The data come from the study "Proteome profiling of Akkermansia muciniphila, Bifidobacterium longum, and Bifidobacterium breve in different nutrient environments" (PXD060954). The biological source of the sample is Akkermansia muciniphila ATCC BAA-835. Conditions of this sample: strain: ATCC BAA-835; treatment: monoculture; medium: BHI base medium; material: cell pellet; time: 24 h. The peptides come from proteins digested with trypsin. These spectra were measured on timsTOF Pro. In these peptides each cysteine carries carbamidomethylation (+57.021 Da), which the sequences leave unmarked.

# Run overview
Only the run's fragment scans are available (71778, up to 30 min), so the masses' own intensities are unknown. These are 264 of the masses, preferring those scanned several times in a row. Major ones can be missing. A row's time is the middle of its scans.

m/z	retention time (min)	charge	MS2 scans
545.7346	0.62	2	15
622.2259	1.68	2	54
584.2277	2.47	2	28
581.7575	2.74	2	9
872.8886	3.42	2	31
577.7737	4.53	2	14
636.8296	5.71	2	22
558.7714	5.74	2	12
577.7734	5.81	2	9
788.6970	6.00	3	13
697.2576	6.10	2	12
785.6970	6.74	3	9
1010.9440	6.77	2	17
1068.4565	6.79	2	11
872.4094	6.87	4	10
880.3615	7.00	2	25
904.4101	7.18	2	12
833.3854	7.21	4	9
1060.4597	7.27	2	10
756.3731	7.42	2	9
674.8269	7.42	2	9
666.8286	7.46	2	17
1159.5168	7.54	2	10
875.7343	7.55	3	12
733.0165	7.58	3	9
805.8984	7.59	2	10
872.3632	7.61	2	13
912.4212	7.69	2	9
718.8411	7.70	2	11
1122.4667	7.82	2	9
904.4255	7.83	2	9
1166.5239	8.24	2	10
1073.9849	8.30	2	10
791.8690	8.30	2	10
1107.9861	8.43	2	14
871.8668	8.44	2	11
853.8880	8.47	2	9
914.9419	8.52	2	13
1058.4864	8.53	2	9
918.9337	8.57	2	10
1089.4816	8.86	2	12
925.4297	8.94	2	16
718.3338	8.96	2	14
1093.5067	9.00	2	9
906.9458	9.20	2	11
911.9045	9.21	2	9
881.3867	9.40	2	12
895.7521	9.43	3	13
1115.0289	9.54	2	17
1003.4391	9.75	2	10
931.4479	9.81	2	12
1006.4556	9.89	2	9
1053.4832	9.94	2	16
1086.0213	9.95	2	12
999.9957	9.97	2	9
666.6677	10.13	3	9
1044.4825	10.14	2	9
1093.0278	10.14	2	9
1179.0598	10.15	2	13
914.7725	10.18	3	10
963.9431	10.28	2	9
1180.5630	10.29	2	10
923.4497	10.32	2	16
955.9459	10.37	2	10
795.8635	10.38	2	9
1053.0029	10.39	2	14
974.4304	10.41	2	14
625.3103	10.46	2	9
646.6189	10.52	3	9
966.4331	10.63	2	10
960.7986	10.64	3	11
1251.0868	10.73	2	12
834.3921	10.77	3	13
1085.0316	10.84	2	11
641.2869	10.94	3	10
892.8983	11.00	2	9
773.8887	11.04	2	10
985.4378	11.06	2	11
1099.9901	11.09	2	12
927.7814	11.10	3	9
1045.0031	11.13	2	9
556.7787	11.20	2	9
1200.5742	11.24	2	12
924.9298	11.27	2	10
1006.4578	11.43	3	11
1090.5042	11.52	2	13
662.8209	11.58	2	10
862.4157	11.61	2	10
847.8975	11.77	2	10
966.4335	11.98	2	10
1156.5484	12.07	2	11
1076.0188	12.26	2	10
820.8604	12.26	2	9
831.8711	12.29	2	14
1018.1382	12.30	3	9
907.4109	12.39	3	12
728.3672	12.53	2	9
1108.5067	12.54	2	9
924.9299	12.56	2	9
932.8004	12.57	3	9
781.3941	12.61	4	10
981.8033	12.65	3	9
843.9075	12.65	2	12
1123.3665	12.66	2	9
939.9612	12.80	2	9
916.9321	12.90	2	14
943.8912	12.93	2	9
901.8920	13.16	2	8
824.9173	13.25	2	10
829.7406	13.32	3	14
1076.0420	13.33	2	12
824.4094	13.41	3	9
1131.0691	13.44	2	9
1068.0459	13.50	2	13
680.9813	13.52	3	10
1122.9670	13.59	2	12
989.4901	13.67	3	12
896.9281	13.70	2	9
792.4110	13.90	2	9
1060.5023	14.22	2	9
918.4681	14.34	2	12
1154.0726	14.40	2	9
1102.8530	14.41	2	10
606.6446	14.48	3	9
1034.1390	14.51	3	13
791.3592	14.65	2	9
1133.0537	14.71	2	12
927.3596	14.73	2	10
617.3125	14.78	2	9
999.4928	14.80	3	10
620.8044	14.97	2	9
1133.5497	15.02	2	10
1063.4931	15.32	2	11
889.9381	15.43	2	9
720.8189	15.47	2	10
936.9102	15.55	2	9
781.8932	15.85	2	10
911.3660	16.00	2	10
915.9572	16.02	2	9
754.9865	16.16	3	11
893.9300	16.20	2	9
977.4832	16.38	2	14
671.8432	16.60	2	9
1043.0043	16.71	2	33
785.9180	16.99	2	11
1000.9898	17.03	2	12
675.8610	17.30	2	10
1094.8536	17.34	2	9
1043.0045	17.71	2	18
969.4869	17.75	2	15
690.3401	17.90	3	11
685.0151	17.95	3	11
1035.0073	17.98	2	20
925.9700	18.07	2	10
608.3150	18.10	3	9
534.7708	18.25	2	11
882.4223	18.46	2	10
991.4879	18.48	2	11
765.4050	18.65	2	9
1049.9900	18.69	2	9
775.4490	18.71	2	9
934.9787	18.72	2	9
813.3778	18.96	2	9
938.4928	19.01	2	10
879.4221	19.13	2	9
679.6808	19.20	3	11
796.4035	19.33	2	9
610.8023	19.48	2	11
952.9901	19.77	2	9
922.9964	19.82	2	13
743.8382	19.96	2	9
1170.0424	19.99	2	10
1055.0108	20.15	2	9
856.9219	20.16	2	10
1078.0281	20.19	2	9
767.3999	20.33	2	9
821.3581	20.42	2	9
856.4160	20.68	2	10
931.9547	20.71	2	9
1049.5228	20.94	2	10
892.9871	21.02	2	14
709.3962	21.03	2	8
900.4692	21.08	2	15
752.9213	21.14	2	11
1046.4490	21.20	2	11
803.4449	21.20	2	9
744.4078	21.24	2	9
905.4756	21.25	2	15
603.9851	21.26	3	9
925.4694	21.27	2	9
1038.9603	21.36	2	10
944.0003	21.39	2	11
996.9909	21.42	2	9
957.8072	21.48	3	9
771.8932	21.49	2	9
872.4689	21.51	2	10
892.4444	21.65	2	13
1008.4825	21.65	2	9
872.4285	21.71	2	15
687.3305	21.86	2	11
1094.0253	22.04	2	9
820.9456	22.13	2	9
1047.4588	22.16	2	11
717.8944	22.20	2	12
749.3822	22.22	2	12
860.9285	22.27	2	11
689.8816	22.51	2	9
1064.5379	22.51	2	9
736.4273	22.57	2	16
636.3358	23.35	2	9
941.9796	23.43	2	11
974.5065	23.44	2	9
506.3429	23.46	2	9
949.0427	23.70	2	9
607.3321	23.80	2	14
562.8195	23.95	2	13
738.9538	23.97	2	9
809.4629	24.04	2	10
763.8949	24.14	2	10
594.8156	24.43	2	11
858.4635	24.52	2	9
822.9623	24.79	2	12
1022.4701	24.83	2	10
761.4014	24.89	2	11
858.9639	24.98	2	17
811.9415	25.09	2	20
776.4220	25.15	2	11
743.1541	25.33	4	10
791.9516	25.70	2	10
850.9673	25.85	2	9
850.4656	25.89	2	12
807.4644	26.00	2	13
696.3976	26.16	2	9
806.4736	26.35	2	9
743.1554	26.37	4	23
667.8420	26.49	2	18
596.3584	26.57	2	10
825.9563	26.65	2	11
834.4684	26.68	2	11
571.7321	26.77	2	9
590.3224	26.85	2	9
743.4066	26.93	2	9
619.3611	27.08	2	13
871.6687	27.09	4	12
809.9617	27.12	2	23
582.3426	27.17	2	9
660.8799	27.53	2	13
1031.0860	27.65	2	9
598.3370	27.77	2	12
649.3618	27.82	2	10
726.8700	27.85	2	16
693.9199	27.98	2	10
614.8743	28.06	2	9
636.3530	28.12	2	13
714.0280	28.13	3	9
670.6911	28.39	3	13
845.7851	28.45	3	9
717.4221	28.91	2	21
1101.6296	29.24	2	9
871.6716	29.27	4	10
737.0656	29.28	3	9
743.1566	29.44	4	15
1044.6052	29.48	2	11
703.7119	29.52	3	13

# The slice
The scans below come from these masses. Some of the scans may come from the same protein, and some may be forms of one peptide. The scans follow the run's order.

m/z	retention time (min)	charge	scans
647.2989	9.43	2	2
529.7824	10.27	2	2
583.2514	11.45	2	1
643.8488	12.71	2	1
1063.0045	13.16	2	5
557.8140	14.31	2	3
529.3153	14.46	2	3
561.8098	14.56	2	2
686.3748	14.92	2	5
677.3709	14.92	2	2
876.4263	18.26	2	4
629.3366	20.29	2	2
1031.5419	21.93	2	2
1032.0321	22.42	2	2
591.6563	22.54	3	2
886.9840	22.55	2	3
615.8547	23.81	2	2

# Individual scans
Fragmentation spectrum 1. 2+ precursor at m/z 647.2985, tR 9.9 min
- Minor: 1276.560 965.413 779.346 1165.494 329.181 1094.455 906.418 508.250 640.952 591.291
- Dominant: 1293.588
Identified fragments: 591.291 y5; 779.346 y7; 965.413 y9; 1094.455 y10; 1165.494 y11; 329.181 b3; 1293.588 precursor
Putative peptide: KAEGEGMEMVGR (fairly high)
Source protein: Band 7 protein (Amuc_0578, B2UPD8)

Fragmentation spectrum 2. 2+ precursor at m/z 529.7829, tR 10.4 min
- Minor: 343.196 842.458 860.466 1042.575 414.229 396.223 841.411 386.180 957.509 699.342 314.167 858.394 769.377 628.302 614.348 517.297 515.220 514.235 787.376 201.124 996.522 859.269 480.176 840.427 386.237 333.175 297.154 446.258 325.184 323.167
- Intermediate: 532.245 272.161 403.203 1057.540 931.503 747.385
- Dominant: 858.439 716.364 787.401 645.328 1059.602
Identified fragments: 532.245 y5; 645.328 y6; 323.167 y6^2; 716.364 y7; 787.401 y8; 858.439 y9; 201.124 b2; 272.161 b3; 343.196 b4; 414.229 b5; 514.235 y5-18; 515.220 y5-17; 628.302 y6-17; 699.342 y7-17; 840.427 y9-18; 841.411 y9-17; 325.184 b4-18; 396.223 b5-18; 386.237 a5
Putative peptide: SIAAALGEGNR (medium)

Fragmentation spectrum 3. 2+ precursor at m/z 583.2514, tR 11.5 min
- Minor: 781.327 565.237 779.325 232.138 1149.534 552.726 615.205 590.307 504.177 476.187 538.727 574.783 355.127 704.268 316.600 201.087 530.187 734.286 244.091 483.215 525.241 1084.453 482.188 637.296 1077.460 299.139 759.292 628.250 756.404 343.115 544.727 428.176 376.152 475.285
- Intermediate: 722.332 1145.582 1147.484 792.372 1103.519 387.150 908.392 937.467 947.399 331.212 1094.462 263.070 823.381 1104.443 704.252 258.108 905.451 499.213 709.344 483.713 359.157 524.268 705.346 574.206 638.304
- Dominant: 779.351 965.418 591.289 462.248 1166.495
Relative to scan 1, this peptide measures about 128.09 Da lighter. Recurring here: that scan's y5, y7, y9 and y10. Moved by the same mass: scan 1's b3 to 201.087 (b2 here).
Identified fragments: 232.138 y2; 331.212 y3; 462.248 y4; 591.289 y5; 722.332 y6; 779.351 y7; 908.392 y8; 965.418 y9; 483.215 y9^2; 1094.462 y10; 201.087 b2; 258.108 b3; 387.150 b4; 704.252 b7; 947.399 y9-18; 538.727 y10-18^2; 359.157 a4; 244.091 internal-GEG
Putative peptide: AEGEGMEMVGR (high)
Source protein: Band 7 protein (Amuc_0578, B2UPD8)

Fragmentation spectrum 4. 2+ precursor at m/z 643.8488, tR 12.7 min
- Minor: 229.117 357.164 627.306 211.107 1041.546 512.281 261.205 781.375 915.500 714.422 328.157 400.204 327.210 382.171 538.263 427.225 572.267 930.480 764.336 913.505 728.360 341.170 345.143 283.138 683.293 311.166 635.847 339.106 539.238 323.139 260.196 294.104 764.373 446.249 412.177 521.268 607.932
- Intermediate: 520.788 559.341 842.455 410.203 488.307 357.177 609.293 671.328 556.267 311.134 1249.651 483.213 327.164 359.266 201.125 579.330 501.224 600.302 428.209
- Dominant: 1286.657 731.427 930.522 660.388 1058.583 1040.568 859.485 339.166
Identified fragments: 260.196 y2; 359.266 y3; 488.307 y4; 559.341 y5; 660.388 y6; 731.427 y7; 859.485 y8; 930.522 y9; 1058.583 y10; 579.330 y11^2; 229.117 b2; 357.177 b3; 428.209 b4; 556.267 b5; 627.306 b6; 728.360 b7; 842.455 y8-17; 913.505 y9-17; 1040.568 y10-18; 1041.546 y10-17; 520.788 y10-18^2; 211.107 b2-18; 339.166 b3-18; 410.203 b4-18; 538.263 b5-18; 539.238 b5-17; 609.293 b6-18; 781.375 b8-18; 201.125 a2
Putative peptide: EVQAQATAEVLK (high)
Source protein: Band 7 protein (Amuc_0578, B2UPD8)

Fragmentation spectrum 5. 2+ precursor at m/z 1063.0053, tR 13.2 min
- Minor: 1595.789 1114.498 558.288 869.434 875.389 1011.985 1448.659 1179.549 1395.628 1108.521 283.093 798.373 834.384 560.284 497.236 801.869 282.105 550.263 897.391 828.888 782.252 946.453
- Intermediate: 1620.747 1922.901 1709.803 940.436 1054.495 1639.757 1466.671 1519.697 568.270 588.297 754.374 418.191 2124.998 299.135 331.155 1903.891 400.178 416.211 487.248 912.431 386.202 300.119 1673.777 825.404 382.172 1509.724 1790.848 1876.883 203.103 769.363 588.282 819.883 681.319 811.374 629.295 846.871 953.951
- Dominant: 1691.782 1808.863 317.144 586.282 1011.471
Identified fragments: 203.103 y2; 317.144 y3; 416.211 y4; 487.248 y5; 588.297 y6; 946.453 y10; 418.191 b5; 586.282 b7; 754.374 b9; 825.404 b10; 940.436 b11; 1011.471 b12; 1108.521 b13; 1179.549 b14; 1466.671 b17; 1709.803 b20; 1808.863 b21; 1922.901 b22; 299.135 y3-18; 300.119 y3-17; 400.178 b5-18; 497.236 b6-18; 568.270 b7-18; 1448.659 b17-18; 1519.697 b18-18; 1620.747 b19-18; 1691.782 b20-18; 1790.848 b21-18; 558.288 a7; 1054.495 precursor-17^2; 2124.998 precursor; 386.202 internal-TAVN
Putative peptide: TAASSPAPAADAPAADTATAVNPS (high)
Source protein: Band 7 protein (Amuc_0578, B2UPD8)

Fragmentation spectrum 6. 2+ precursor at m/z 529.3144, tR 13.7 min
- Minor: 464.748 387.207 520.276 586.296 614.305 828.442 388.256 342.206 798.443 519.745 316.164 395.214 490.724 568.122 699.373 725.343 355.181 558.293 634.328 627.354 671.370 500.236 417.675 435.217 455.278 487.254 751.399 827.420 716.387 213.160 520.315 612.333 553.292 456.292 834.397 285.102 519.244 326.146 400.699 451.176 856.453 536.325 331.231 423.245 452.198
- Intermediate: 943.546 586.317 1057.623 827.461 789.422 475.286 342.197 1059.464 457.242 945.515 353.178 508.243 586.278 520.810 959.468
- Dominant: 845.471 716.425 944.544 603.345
Identified fragments: 331.231 y3; 388.256 y4; 475.286 y5; 603.345 y6; 716.425 y7; 845.471 y8; 423.245 y8^2; 944.544 y9; 213.160 b2; 342.206 b3; 455.278 b4; 798.443 b8; 586.317 y6-17; 827.461 y8-18; 828.442 y8-17; 520.315 precursor-18^2; 520.810 precursor-17^2; 1057.623 precursor
Putative peptide: IVELQSGAIK (high)
Source protein: Band 7 protein (Amuc_0578, B2UPD8)

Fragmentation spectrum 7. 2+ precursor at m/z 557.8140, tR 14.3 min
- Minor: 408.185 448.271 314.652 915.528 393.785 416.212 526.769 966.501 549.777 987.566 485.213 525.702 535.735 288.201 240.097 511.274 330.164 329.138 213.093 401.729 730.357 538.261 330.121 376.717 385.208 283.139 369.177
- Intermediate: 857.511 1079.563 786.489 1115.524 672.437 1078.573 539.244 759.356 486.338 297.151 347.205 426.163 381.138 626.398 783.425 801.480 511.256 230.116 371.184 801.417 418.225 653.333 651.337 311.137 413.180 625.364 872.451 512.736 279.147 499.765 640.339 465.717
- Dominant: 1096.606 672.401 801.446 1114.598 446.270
Identified fragments: 347.205 y3; 446.270 y4; 672.437 y6; 786.489 y7; 857.511 y8; 240.097 b2-18; 311.137 b3-18; 426.163 b4-17; 538.261 b5-18; 539.244 b5-17; 651.337 b6-18; 230.116 a2
Putative peptide: QEANILVTAR (high)
Source protein: Band 7 protein (Amuc_0578, B2UPD8)

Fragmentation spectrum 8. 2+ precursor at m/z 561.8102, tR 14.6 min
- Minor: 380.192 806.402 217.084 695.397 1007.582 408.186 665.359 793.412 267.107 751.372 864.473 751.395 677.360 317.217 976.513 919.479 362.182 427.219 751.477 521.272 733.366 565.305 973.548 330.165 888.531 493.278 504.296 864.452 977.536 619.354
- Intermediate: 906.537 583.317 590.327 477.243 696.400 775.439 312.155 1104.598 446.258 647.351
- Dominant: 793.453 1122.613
Identified fragments: 317.217 y3; 446.258 y4; 583.317 y5; 696.400 y6; 793.453 y7; 906.537 y8; 1007.582 y9; 504.296 y9^2; 217.084 b2; 330.165 b3; 427.219 b4; 677.360 b6; 806.402 b7; 919.479 b8; 976.513 b9; 565.305 y5-18; 775.439 y7-18; 888.531 y8-18; 312.155 b3-18; 1122.613 precursor; 267.107 internal-HE; 362.182 internal-LHE-18; 380.192 internal-LHE; 477.243 internal-PLHE; 493.278 internal-LHEL; 590.327 internal-PLHEL; 647.351 internal-PLHELG
Putative peptide: DTLPLHELGK (high)
Source protein: Band 7 protein (Amuc_0578, B2UPD8)

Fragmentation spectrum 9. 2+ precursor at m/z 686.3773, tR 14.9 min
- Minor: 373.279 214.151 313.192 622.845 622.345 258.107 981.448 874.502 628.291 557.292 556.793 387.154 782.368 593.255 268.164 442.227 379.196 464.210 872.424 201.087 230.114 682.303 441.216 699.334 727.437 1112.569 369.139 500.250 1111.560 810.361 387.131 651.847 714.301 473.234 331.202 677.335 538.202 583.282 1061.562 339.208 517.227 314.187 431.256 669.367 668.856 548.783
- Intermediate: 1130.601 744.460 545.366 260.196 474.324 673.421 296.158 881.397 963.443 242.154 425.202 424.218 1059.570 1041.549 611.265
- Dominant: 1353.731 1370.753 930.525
Identified fragments: 260.196 y2; 373.279 y3; 474.324 y4; 545.366 y5; 673.421 y6; 744.460 y7; 930.525 y9; 1059.570 y10; 1130.601 y11; 622.345 y12^2; 313.192 b3; 442.227 b4; 628.291 b6; 699.334 b7; 1112.569 b11; 727.437 y7-17; 1041.549 y10-18; 556.793 y11-18^2; 557.292 y11-17^2; 296.158 b3-17; 424.218 b4-18; 425.202 b4-17; 611.265 b6-17; 682.303 b7-17; 810.361 b8-17; 881.397 b9-17; 981.448 b10-18; 214.151 a2; 201.087 internal-AE; 258.107 internal-AEG; 622.845 y12^2 M+1
Putative peptide: QLAEGEAQATLLK (high)
Source protein: Band 7 protein (Amuc_0578, B2UPD8)

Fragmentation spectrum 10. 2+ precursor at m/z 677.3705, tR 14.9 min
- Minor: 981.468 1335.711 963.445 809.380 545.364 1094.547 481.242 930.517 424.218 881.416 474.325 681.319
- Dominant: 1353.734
Relative to scan 9, this peptide measures about 18.01 Da lighter. Recurring here: that scan's y4, y5 and y9. Moved by the same mass: that scan's b4 to 424.218, b7 to 681.319, b11 to 1094.547.
Identified fragments: 474.325 y4; 545.364 y5; 930.517 y9; 424.218 b4; 481.242 b5; 681.319 b7; 809.380 b8; 981.468 b10; 1094.547 b11; 963.445 b10-18; 1353.734 precursor
Putative peptide: QLAE(-18.01)GEAQATLLK (medium)
Source protein: Band 7 protein (Amuc_0578, B2UPD8), if the peptide is right

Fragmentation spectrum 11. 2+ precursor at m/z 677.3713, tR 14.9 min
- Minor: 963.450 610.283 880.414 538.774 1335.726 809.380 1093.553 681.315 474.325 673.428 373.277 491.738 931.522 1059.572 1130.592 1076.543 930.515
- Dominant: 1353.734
Identified fragments: none
Putative peptide: unknown

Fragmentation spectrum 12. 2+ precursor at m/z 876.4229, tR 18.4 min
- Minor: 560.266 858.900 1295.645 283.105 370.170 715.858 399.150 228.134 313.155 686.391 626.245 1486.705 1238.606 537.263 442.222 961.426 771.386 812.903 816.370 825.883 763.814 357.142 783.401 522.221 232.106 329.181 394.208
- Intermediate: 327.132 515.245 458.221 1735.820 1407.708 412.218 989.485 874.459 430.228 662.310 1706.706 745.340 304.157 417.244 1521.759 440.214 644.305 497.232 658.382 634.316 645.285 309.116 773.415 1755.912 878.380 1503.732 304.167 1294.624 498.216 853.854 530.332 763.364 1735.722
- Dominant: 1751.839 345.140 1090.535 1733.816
Identified fragments: 304.157 y2; 417.244 y3; 530.332 y4; 658.382 y5; 773.415 y6; 874.459 y7; 989.485 y8; 1090.535 y9; 1294.624 y11; 1407.708 y12; 1521.759 y13; 345.140 b3; 458.221 b4; 515.245 b5; 662.310 b6; 763.364 b7; 878.380 b8; 537.263 y9-17^2; 1503.732 y13-18; 327.132 b3-18; 440.214 b4-18; 497.232 b5-18; 498.216 b5-17; 644.305 b6-18; 645.285 b6-17; 745.340 b7-18; 961.426 b9-18; 430.228 a4; 634.316 a6; 1751.839 precursor; 228.134 internal-NL; 329.181 internal-TNL
Putative peptide: ETNLGFTDTDQLIER (high)
Source protein: Shikimate kinase (aroK, B2UMG4)

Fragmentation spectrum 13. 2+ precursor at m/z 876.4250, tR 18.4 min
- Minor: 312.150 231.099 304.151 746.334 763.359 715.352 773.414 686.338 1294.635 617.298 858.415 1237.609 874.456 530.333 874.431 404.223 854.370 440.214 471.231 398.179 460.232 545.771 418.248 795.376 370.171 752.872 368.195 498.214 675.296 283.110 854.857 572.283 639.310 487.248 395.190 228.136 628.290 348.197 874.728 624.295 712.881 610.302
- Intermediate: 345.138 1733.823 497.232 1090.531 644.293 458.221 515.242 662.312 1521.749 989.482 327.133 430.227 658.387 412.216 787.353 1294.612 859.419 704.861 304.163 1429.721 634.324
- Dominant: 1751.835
The same precursor as scan 12 and at about the same time. The peaks in common include scan 12's y4, y5, y6, y7, y8, y9, y11 and y13.
Identified fragments: 304.163 y2; 530.333 y4; 658.387 y5; 773.414 y6; 874.456 y7; 989.482 y8; 1090.531 y9; 545.771 y9^2; 1237.609 y10; 1294.635 y11; 1521.749 y13; 231.099 b2; 345.138 b3; 458.221 b4; 515.242 b5; 662.312 b6; 763.359 b7; 610.302 y10-18^2; 639.310 y11-17^2; 752.872 y13-17^2; 327.133 b3-18; 440.214 b4-18; 497.232 b5-18; 498.214 b5-17; 644.293 b6-18; 746.334 b7-17; 430.227 a4; 487.248 a5; 1751.835 precursor
Putative peptide: ETNLGFTDTDQLIER (high)
Source protein: Shikimate kinase (aroK, B2UMG4)

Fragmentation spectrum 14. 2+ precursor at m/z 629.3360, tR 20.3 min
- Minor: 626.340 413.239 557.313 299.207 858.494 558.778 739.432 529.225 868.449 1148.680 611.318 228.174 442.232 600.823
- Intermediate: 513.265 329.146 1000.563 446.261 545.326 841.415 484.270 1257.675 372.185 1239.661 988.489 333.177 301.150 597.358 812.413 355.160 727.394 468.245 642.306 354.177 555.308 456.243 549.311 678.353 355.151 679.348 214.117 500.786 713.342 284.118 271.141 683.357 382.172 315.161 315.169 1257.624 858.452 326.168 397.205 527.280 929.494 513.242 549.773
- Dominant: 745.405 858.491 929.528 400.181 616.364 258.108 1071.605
Identified fragments: 333.177 y3; 446.261 y4; 545.326 y5; 616.364 y6; 745.405 y7; 858.494 y8; 929.528 y9; 1000.563 y10; 500.786 y10^2; 1071.605 y11; 600.823 y12^2; 258.108 b3; 329.146 b4; 400.181 b5; 513.265 b6; 642.306 b7; 713.342 b8; 812.413 b9; 315.169 y3-18; 727.394 y7-18; 382.172 b5-18; 301.150 a4; 372.185 a5; 214.117 internal-AAA; 413.239 internal-IEAV
Putative peptide: GEAAAIEAVLEGK (high)
Source protein: Band 7 protein (Amuc_0578, B2UPD8)

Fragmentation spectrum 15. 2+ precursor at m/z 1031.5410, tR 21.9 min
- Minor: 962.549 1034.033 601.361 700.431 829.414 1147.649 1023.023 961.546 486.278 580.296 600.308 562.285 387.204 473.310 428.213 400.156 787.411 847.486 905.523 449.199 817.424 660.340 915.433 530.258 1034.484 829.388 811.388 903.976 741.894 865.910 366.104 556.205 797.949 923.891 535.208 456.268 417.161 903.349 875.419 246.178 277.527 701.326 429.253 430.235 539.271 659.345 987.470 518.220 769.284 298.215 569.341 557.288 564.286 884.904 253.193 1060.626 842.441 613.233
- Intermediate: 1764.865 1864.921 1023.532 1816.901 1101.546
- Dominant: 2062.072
Identified fragments: 246.178 y2; 473.310 y4; 601.361 y5; 700.431 y6; 961.546 y9; 1060.626 y10; 1147.649 y11; 817.424 y17^2; 1764.865 y18; 298.215 b3; 429.253 b4; 486.278 b5; 600.308 b6; 915.433 b10; 1101.546 b12; 1816.901 b19; 811.388 b9-17; 1023.023 precursor-17^2; 2062.072 precursor; 387.204 internal-VVMG; 1023.532 precursor-17^2 M+1
Putative peptide: VVVMGNGGNSSVGGFVQNLVK (high)
Source protein: Band 7 protein (Amuc_0578, B2UPD8)

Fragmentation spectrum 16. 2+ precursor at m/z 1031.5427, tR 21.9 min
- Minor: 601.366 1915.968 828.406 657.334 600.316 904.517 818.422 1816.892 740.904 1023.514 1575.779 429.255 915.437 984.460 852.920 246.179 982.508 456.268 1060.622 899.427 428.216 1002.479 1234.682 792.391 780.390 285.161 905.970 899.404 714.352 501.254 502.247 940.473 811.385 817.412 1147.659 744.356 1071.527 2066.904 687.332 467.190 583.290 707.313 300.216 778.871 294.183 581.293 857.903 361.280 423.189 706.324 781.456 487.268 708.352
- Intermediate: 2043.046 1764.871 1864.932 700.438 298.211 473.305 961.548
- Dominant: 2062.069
Same precursor as scan 15 and at about the same time. Recurring here: scan 15's y4, y5, y6, y9, y10, y11, y17^2 and y18.
Identified fragments: 246.179 y2; 473.305 y4; 601.366 y5; 700.438 y6; 904.517 y8; 961.548 y9; 1060.622 y10; 1147.659 y11; 1234.682 y12; 817.412 y17^2; 1764.871 y18; 298.211 b3; 429.255 b4; 600.316 b6; 657.334 b7; 714.352 b8; 828.406 b9; 915.437 b10; 1002.479 b11; 1816.892 b19; 1915.968 b20; 780.390 y16-17^2; 583.290 b6-17; 811.385 b9-17; 984.460 b11-18; 2062.069 precursor
Putative peptide: VVVMGNGGNSSVGGFVQNLVK (high)
Source protein: Band 7 protein (Amuc_0578, B2UPD8)

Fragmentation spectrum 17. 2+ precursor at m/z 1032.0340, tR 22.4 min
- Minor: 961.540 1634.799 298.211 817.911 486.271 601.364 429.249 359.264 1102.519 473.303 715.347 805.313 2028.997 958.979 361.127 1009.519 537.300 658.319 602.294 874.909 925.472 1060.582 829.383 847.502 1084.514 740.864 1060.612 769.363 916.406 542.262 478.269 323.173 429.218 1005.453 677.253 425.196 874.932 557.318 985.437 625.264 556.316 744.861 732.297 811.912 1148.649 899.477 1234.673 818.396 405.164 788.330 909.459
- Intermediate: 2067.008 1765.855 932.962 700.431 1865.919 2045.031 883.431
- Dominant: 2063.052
Identified fragments: 359.264 y3; 473.303 y4; 601.364 y5; 700.431 y6; 847.502 y7; 961.540 y9; 1060.612 y10; 1234.673 y12; 1634.799 y17; 817.911 y17^2; 1765.855 y18; 883.431 y18^2; 932.962 y19^2; 298.211 b3; 429.249 b4; 486.271 b5; 829.383 b9; 916.406 b10; 1102.519 b12; 874.909 y18-17^2; 985.437 b11-18; 1084.514 b12-18; 2063.052 precursor
Putative peptide: VVVMGNGGDSSVGGFVQNLVK (high)
Source protein: Band 7 protein (Amuc_0578, B2UPD8) (or a close relative)

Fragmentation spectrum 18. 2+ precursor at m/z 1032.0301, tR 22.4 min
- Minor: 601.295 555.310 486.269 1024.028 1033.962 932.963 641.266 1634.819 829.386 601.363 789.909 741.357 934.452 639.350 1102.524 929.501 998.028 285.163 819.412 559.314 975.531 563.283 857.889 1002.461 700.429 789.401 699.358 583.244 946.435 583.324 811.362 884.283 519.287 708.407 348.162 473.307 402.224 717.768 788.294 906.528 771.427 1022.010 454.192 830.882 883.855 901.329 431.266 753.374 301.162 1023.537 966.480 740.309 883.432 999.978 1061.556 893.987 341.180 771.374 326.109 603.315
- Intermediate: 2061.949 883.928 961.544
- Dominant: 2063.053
Same precursor as scan 17 and at about the same time. Shared peaks include that scan's b12, y4, y5, y6, y9, y17, y18^2 and y19^2.
Identified fragments: 473.307 y4; 601.363 y5; 700.429 y6; 961.544 y9; 789.401 y16^2; 1634.819 y17; 883.432 y18^2; 932.963 y19^2; 486.269 b5; 829.386 b9; 1102.524 b12; 811.362 b9-18; 1023.537 precursor-17^2; 2063.053 precursor; 789.909 y16^2 M+1
Putative peptide: VVVMGNGGDSSVGGFVQNLVK (fairly high)
Source protein: Band 7 protein (Amuc_0578, B2UPD8) (or a close relative)

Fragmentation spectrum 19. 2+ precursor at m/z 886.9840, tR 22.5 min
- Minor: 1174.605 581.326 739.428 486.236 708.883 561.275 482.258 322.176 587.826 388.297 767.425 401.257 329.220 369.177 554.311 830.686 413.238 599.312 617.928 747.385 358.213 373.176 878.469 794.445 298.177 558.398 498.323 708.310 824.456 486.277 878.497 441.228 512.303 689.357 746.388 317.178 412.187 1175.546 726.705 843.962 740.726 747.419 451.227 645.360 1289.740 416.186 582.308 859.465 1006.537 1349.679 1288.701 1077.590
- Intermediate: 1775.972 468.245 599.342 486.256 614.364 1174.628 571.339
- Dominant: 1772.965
Identified fragments: 561.275 y5; 689.357 y6; 746.388 y7; 859.465 y8; 1006.537 y9; 1077.590 y10; 1174.628 y11; 587.826 y11^2; 708.883 y13^2; 486.256 b5; 599.342 b6; 767.425 b8; 468.245 b5-18; 581.326 b6-18; 878.469 precursor-17^2; 1772.965 precursor; 413.238 internal-GLEL; 486.236 internal-KPME; 614.364 internal-PAFLGK
Putative peptide: SVGLELPAFLGKPMEGK (high)
Source protein: Band 7 protein (Amuc_0578, B2UPD8)

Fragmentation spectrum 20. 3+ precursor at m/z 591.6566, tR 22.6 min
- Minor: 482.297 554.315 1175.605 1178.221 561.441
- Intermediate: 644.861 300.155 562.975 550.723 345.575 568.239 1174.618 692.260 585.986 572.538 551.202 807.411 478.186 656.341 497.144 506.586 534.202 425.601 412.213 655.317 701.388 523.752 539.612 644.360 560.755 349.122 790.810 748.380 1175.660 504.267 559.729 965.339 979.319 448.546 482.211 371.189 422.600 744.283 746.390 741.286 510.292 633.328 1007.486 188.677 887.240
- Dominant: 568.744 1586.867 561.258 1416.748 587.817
The same neutral mass as scan 19, in a different charge state and at about the same time. Shared peaks include that scan's y7, y11 and y11^2.
Identified fragments: 746.390 y7; 1174.618 y11; 587.817 y11^2; 644.360 y12^2; 1416.748 y13; 1586.867 y15; 585.986 precursor-17^3; 300.155 internal-GLE
Putative peptide: SVGLELPAFLGKPMEGK (fairly high)
Source protein: Band 7 protein (Amuc_0578, B2UPD8)

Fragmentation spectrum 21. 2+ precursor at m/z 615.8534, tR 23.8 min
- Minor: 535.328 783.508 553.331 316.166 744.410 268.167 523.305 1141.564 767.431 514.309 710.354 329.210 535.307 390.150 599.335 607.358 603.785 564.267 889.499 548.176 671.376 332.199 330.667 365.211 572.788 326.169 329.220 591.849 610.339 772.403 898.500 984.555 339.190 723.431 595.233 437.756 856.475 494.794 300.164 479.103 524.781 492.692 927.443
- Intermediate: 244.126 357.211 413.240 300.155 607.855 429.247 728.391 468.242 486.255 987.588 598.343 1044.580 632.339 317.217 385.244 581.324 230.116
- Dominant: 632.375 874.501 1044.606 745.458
Against scan 20, this peptide measures about 542.26 Da lighter. Moved by the same mass: that scan's y11 to 632.375 (y6 here), y13 to 874.501 (y8 here), y15 to 1044.606 (y10 here).
Identified fragments: 317.217 y3; 535.328 y5; 632.375 y6; 745.458 y7; 874.501 y8; 437.756 y8^2; 987.588 y9; 1044.606 y10; 244.126 b3; 357.211 b4; 486.255 b5; 599.335 b6; 767.431 b8; 429.247 y8-17^2; 468.242 b5-18; 581.324 b6-18; 300.155 internal-GLE; 316.166 internal-PAF; 413.240 internal-GLEL
Putative peptide: SVGLELPAFLGK (fairly high)
Source protein: Band 7 protein (Amuc_0578, B2UPD8)

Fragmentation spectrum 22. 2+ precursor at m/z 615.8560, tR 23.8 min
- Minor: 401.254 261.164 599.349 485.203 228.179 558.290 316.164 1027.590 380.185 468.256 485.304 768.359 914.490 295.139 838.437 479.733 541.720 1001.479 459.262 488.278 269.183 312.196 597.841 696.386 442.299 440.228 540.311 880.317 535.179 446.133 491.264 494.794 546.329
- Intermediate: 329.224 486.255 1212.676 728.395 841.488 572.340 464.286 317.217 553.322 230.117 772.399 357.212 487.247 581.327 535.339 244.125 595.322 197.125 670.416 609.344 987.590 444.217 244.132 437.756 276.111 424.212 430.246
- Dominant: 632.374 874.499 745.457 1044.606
The same precursor as scan 21 and at about the same time. Shared peaks include that scan's b5, y3, y6, y7, y8, y8^2, y9 and y10.
Identified fragments: 317.217 y3; 464.286 y4; 632.374 y6; 745.457 y7; 874.499 y8; 437.756 y8^2; 987.590 y9; 1044.606 y10; 572.340 y11^2; 244.132 b3; 357.212 b4; 486.255 b5; 696.386 b7; 914.490 b9; 1027.590 b10; 581.327 b6-18; 316.164 internal-PAF
Putative peptide: SVGLELPAFLGK (high)
Source protein: Band 7 protein (Amuc_0578, B2UPD8)

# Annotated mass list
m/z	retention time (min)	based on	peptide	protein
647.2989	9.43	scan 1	KAEGEGMEMVGR	Band 7 protein (B2UPD8)
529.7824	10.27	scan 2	SIAAALGEGNR (uncertain)	-
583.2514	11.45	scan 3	AEGEGMEMVGR	Band 7 protein (B2UPD8)
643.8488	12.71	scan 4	EVQAQATAEVLK	Band 7 protein (B2UPD8)
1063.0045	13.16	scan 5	TAASSPAPAADAPAADTATAVNPS	Band 7 protein (B2UPD8)
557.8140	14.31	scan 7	QEANILVTAR	Band 7 protein (B2UPD8)
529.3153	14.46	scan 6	IVELQSGAIK	Band 7 protein (B2UPD8)
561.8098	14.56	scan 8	DTLPLHELGK	Band 7 protein (B2UPD8)
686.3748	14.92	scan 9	QLAEGEAQATLLK	Band 7 protein (B2UPD8)
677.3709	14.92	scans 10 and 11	QLAE(-18.01)GEAQATLLK (uncertain)	Band 7 protein (B2UPD8), if the peptide is right
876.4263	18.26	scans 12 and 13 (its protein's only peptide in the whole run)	ETNLGFTDTDQLIER	aroK (rests on one peptide)
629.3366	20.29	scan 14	GEAAAIEAVLEGK	Band 7 protein (B2UPD8)
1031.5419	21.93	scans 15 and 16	VVVMGNGGNSSVGGFVQNLVK	Band 7 protein (B2UPD8)
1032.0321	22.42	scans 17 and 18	VVVMGNGGDSSVGGFVQNLVK	Band 7 protein (B2UPD8) (or a close relative)
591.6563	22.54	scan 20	SVGLELPAFLGKPMEGK	Band 7 protein (B2UPD8)
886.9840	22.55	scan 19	SVGLELPAFLGKPMEGK	Band 7 protein (B2UPD8)
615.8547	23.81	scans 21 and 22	SVGLELPAFLGK	Band 7 protein (B2UPD8)

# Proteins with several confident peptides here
- Scans 1, 3, 4, 5, 6, 7, 8, 9, 14, 15, 16, 17, 18, 19, 20, 21 and 22: 13 peptides of Band 7 protein (Amuc_0578, B2UPD8). These scans cover residues 296-305, 312-323, 346-358, 360-384, 413-422 and 429-500 of its 500 residues. 1 of the peptides could also come from a close relative. Scan 10 may belong here too.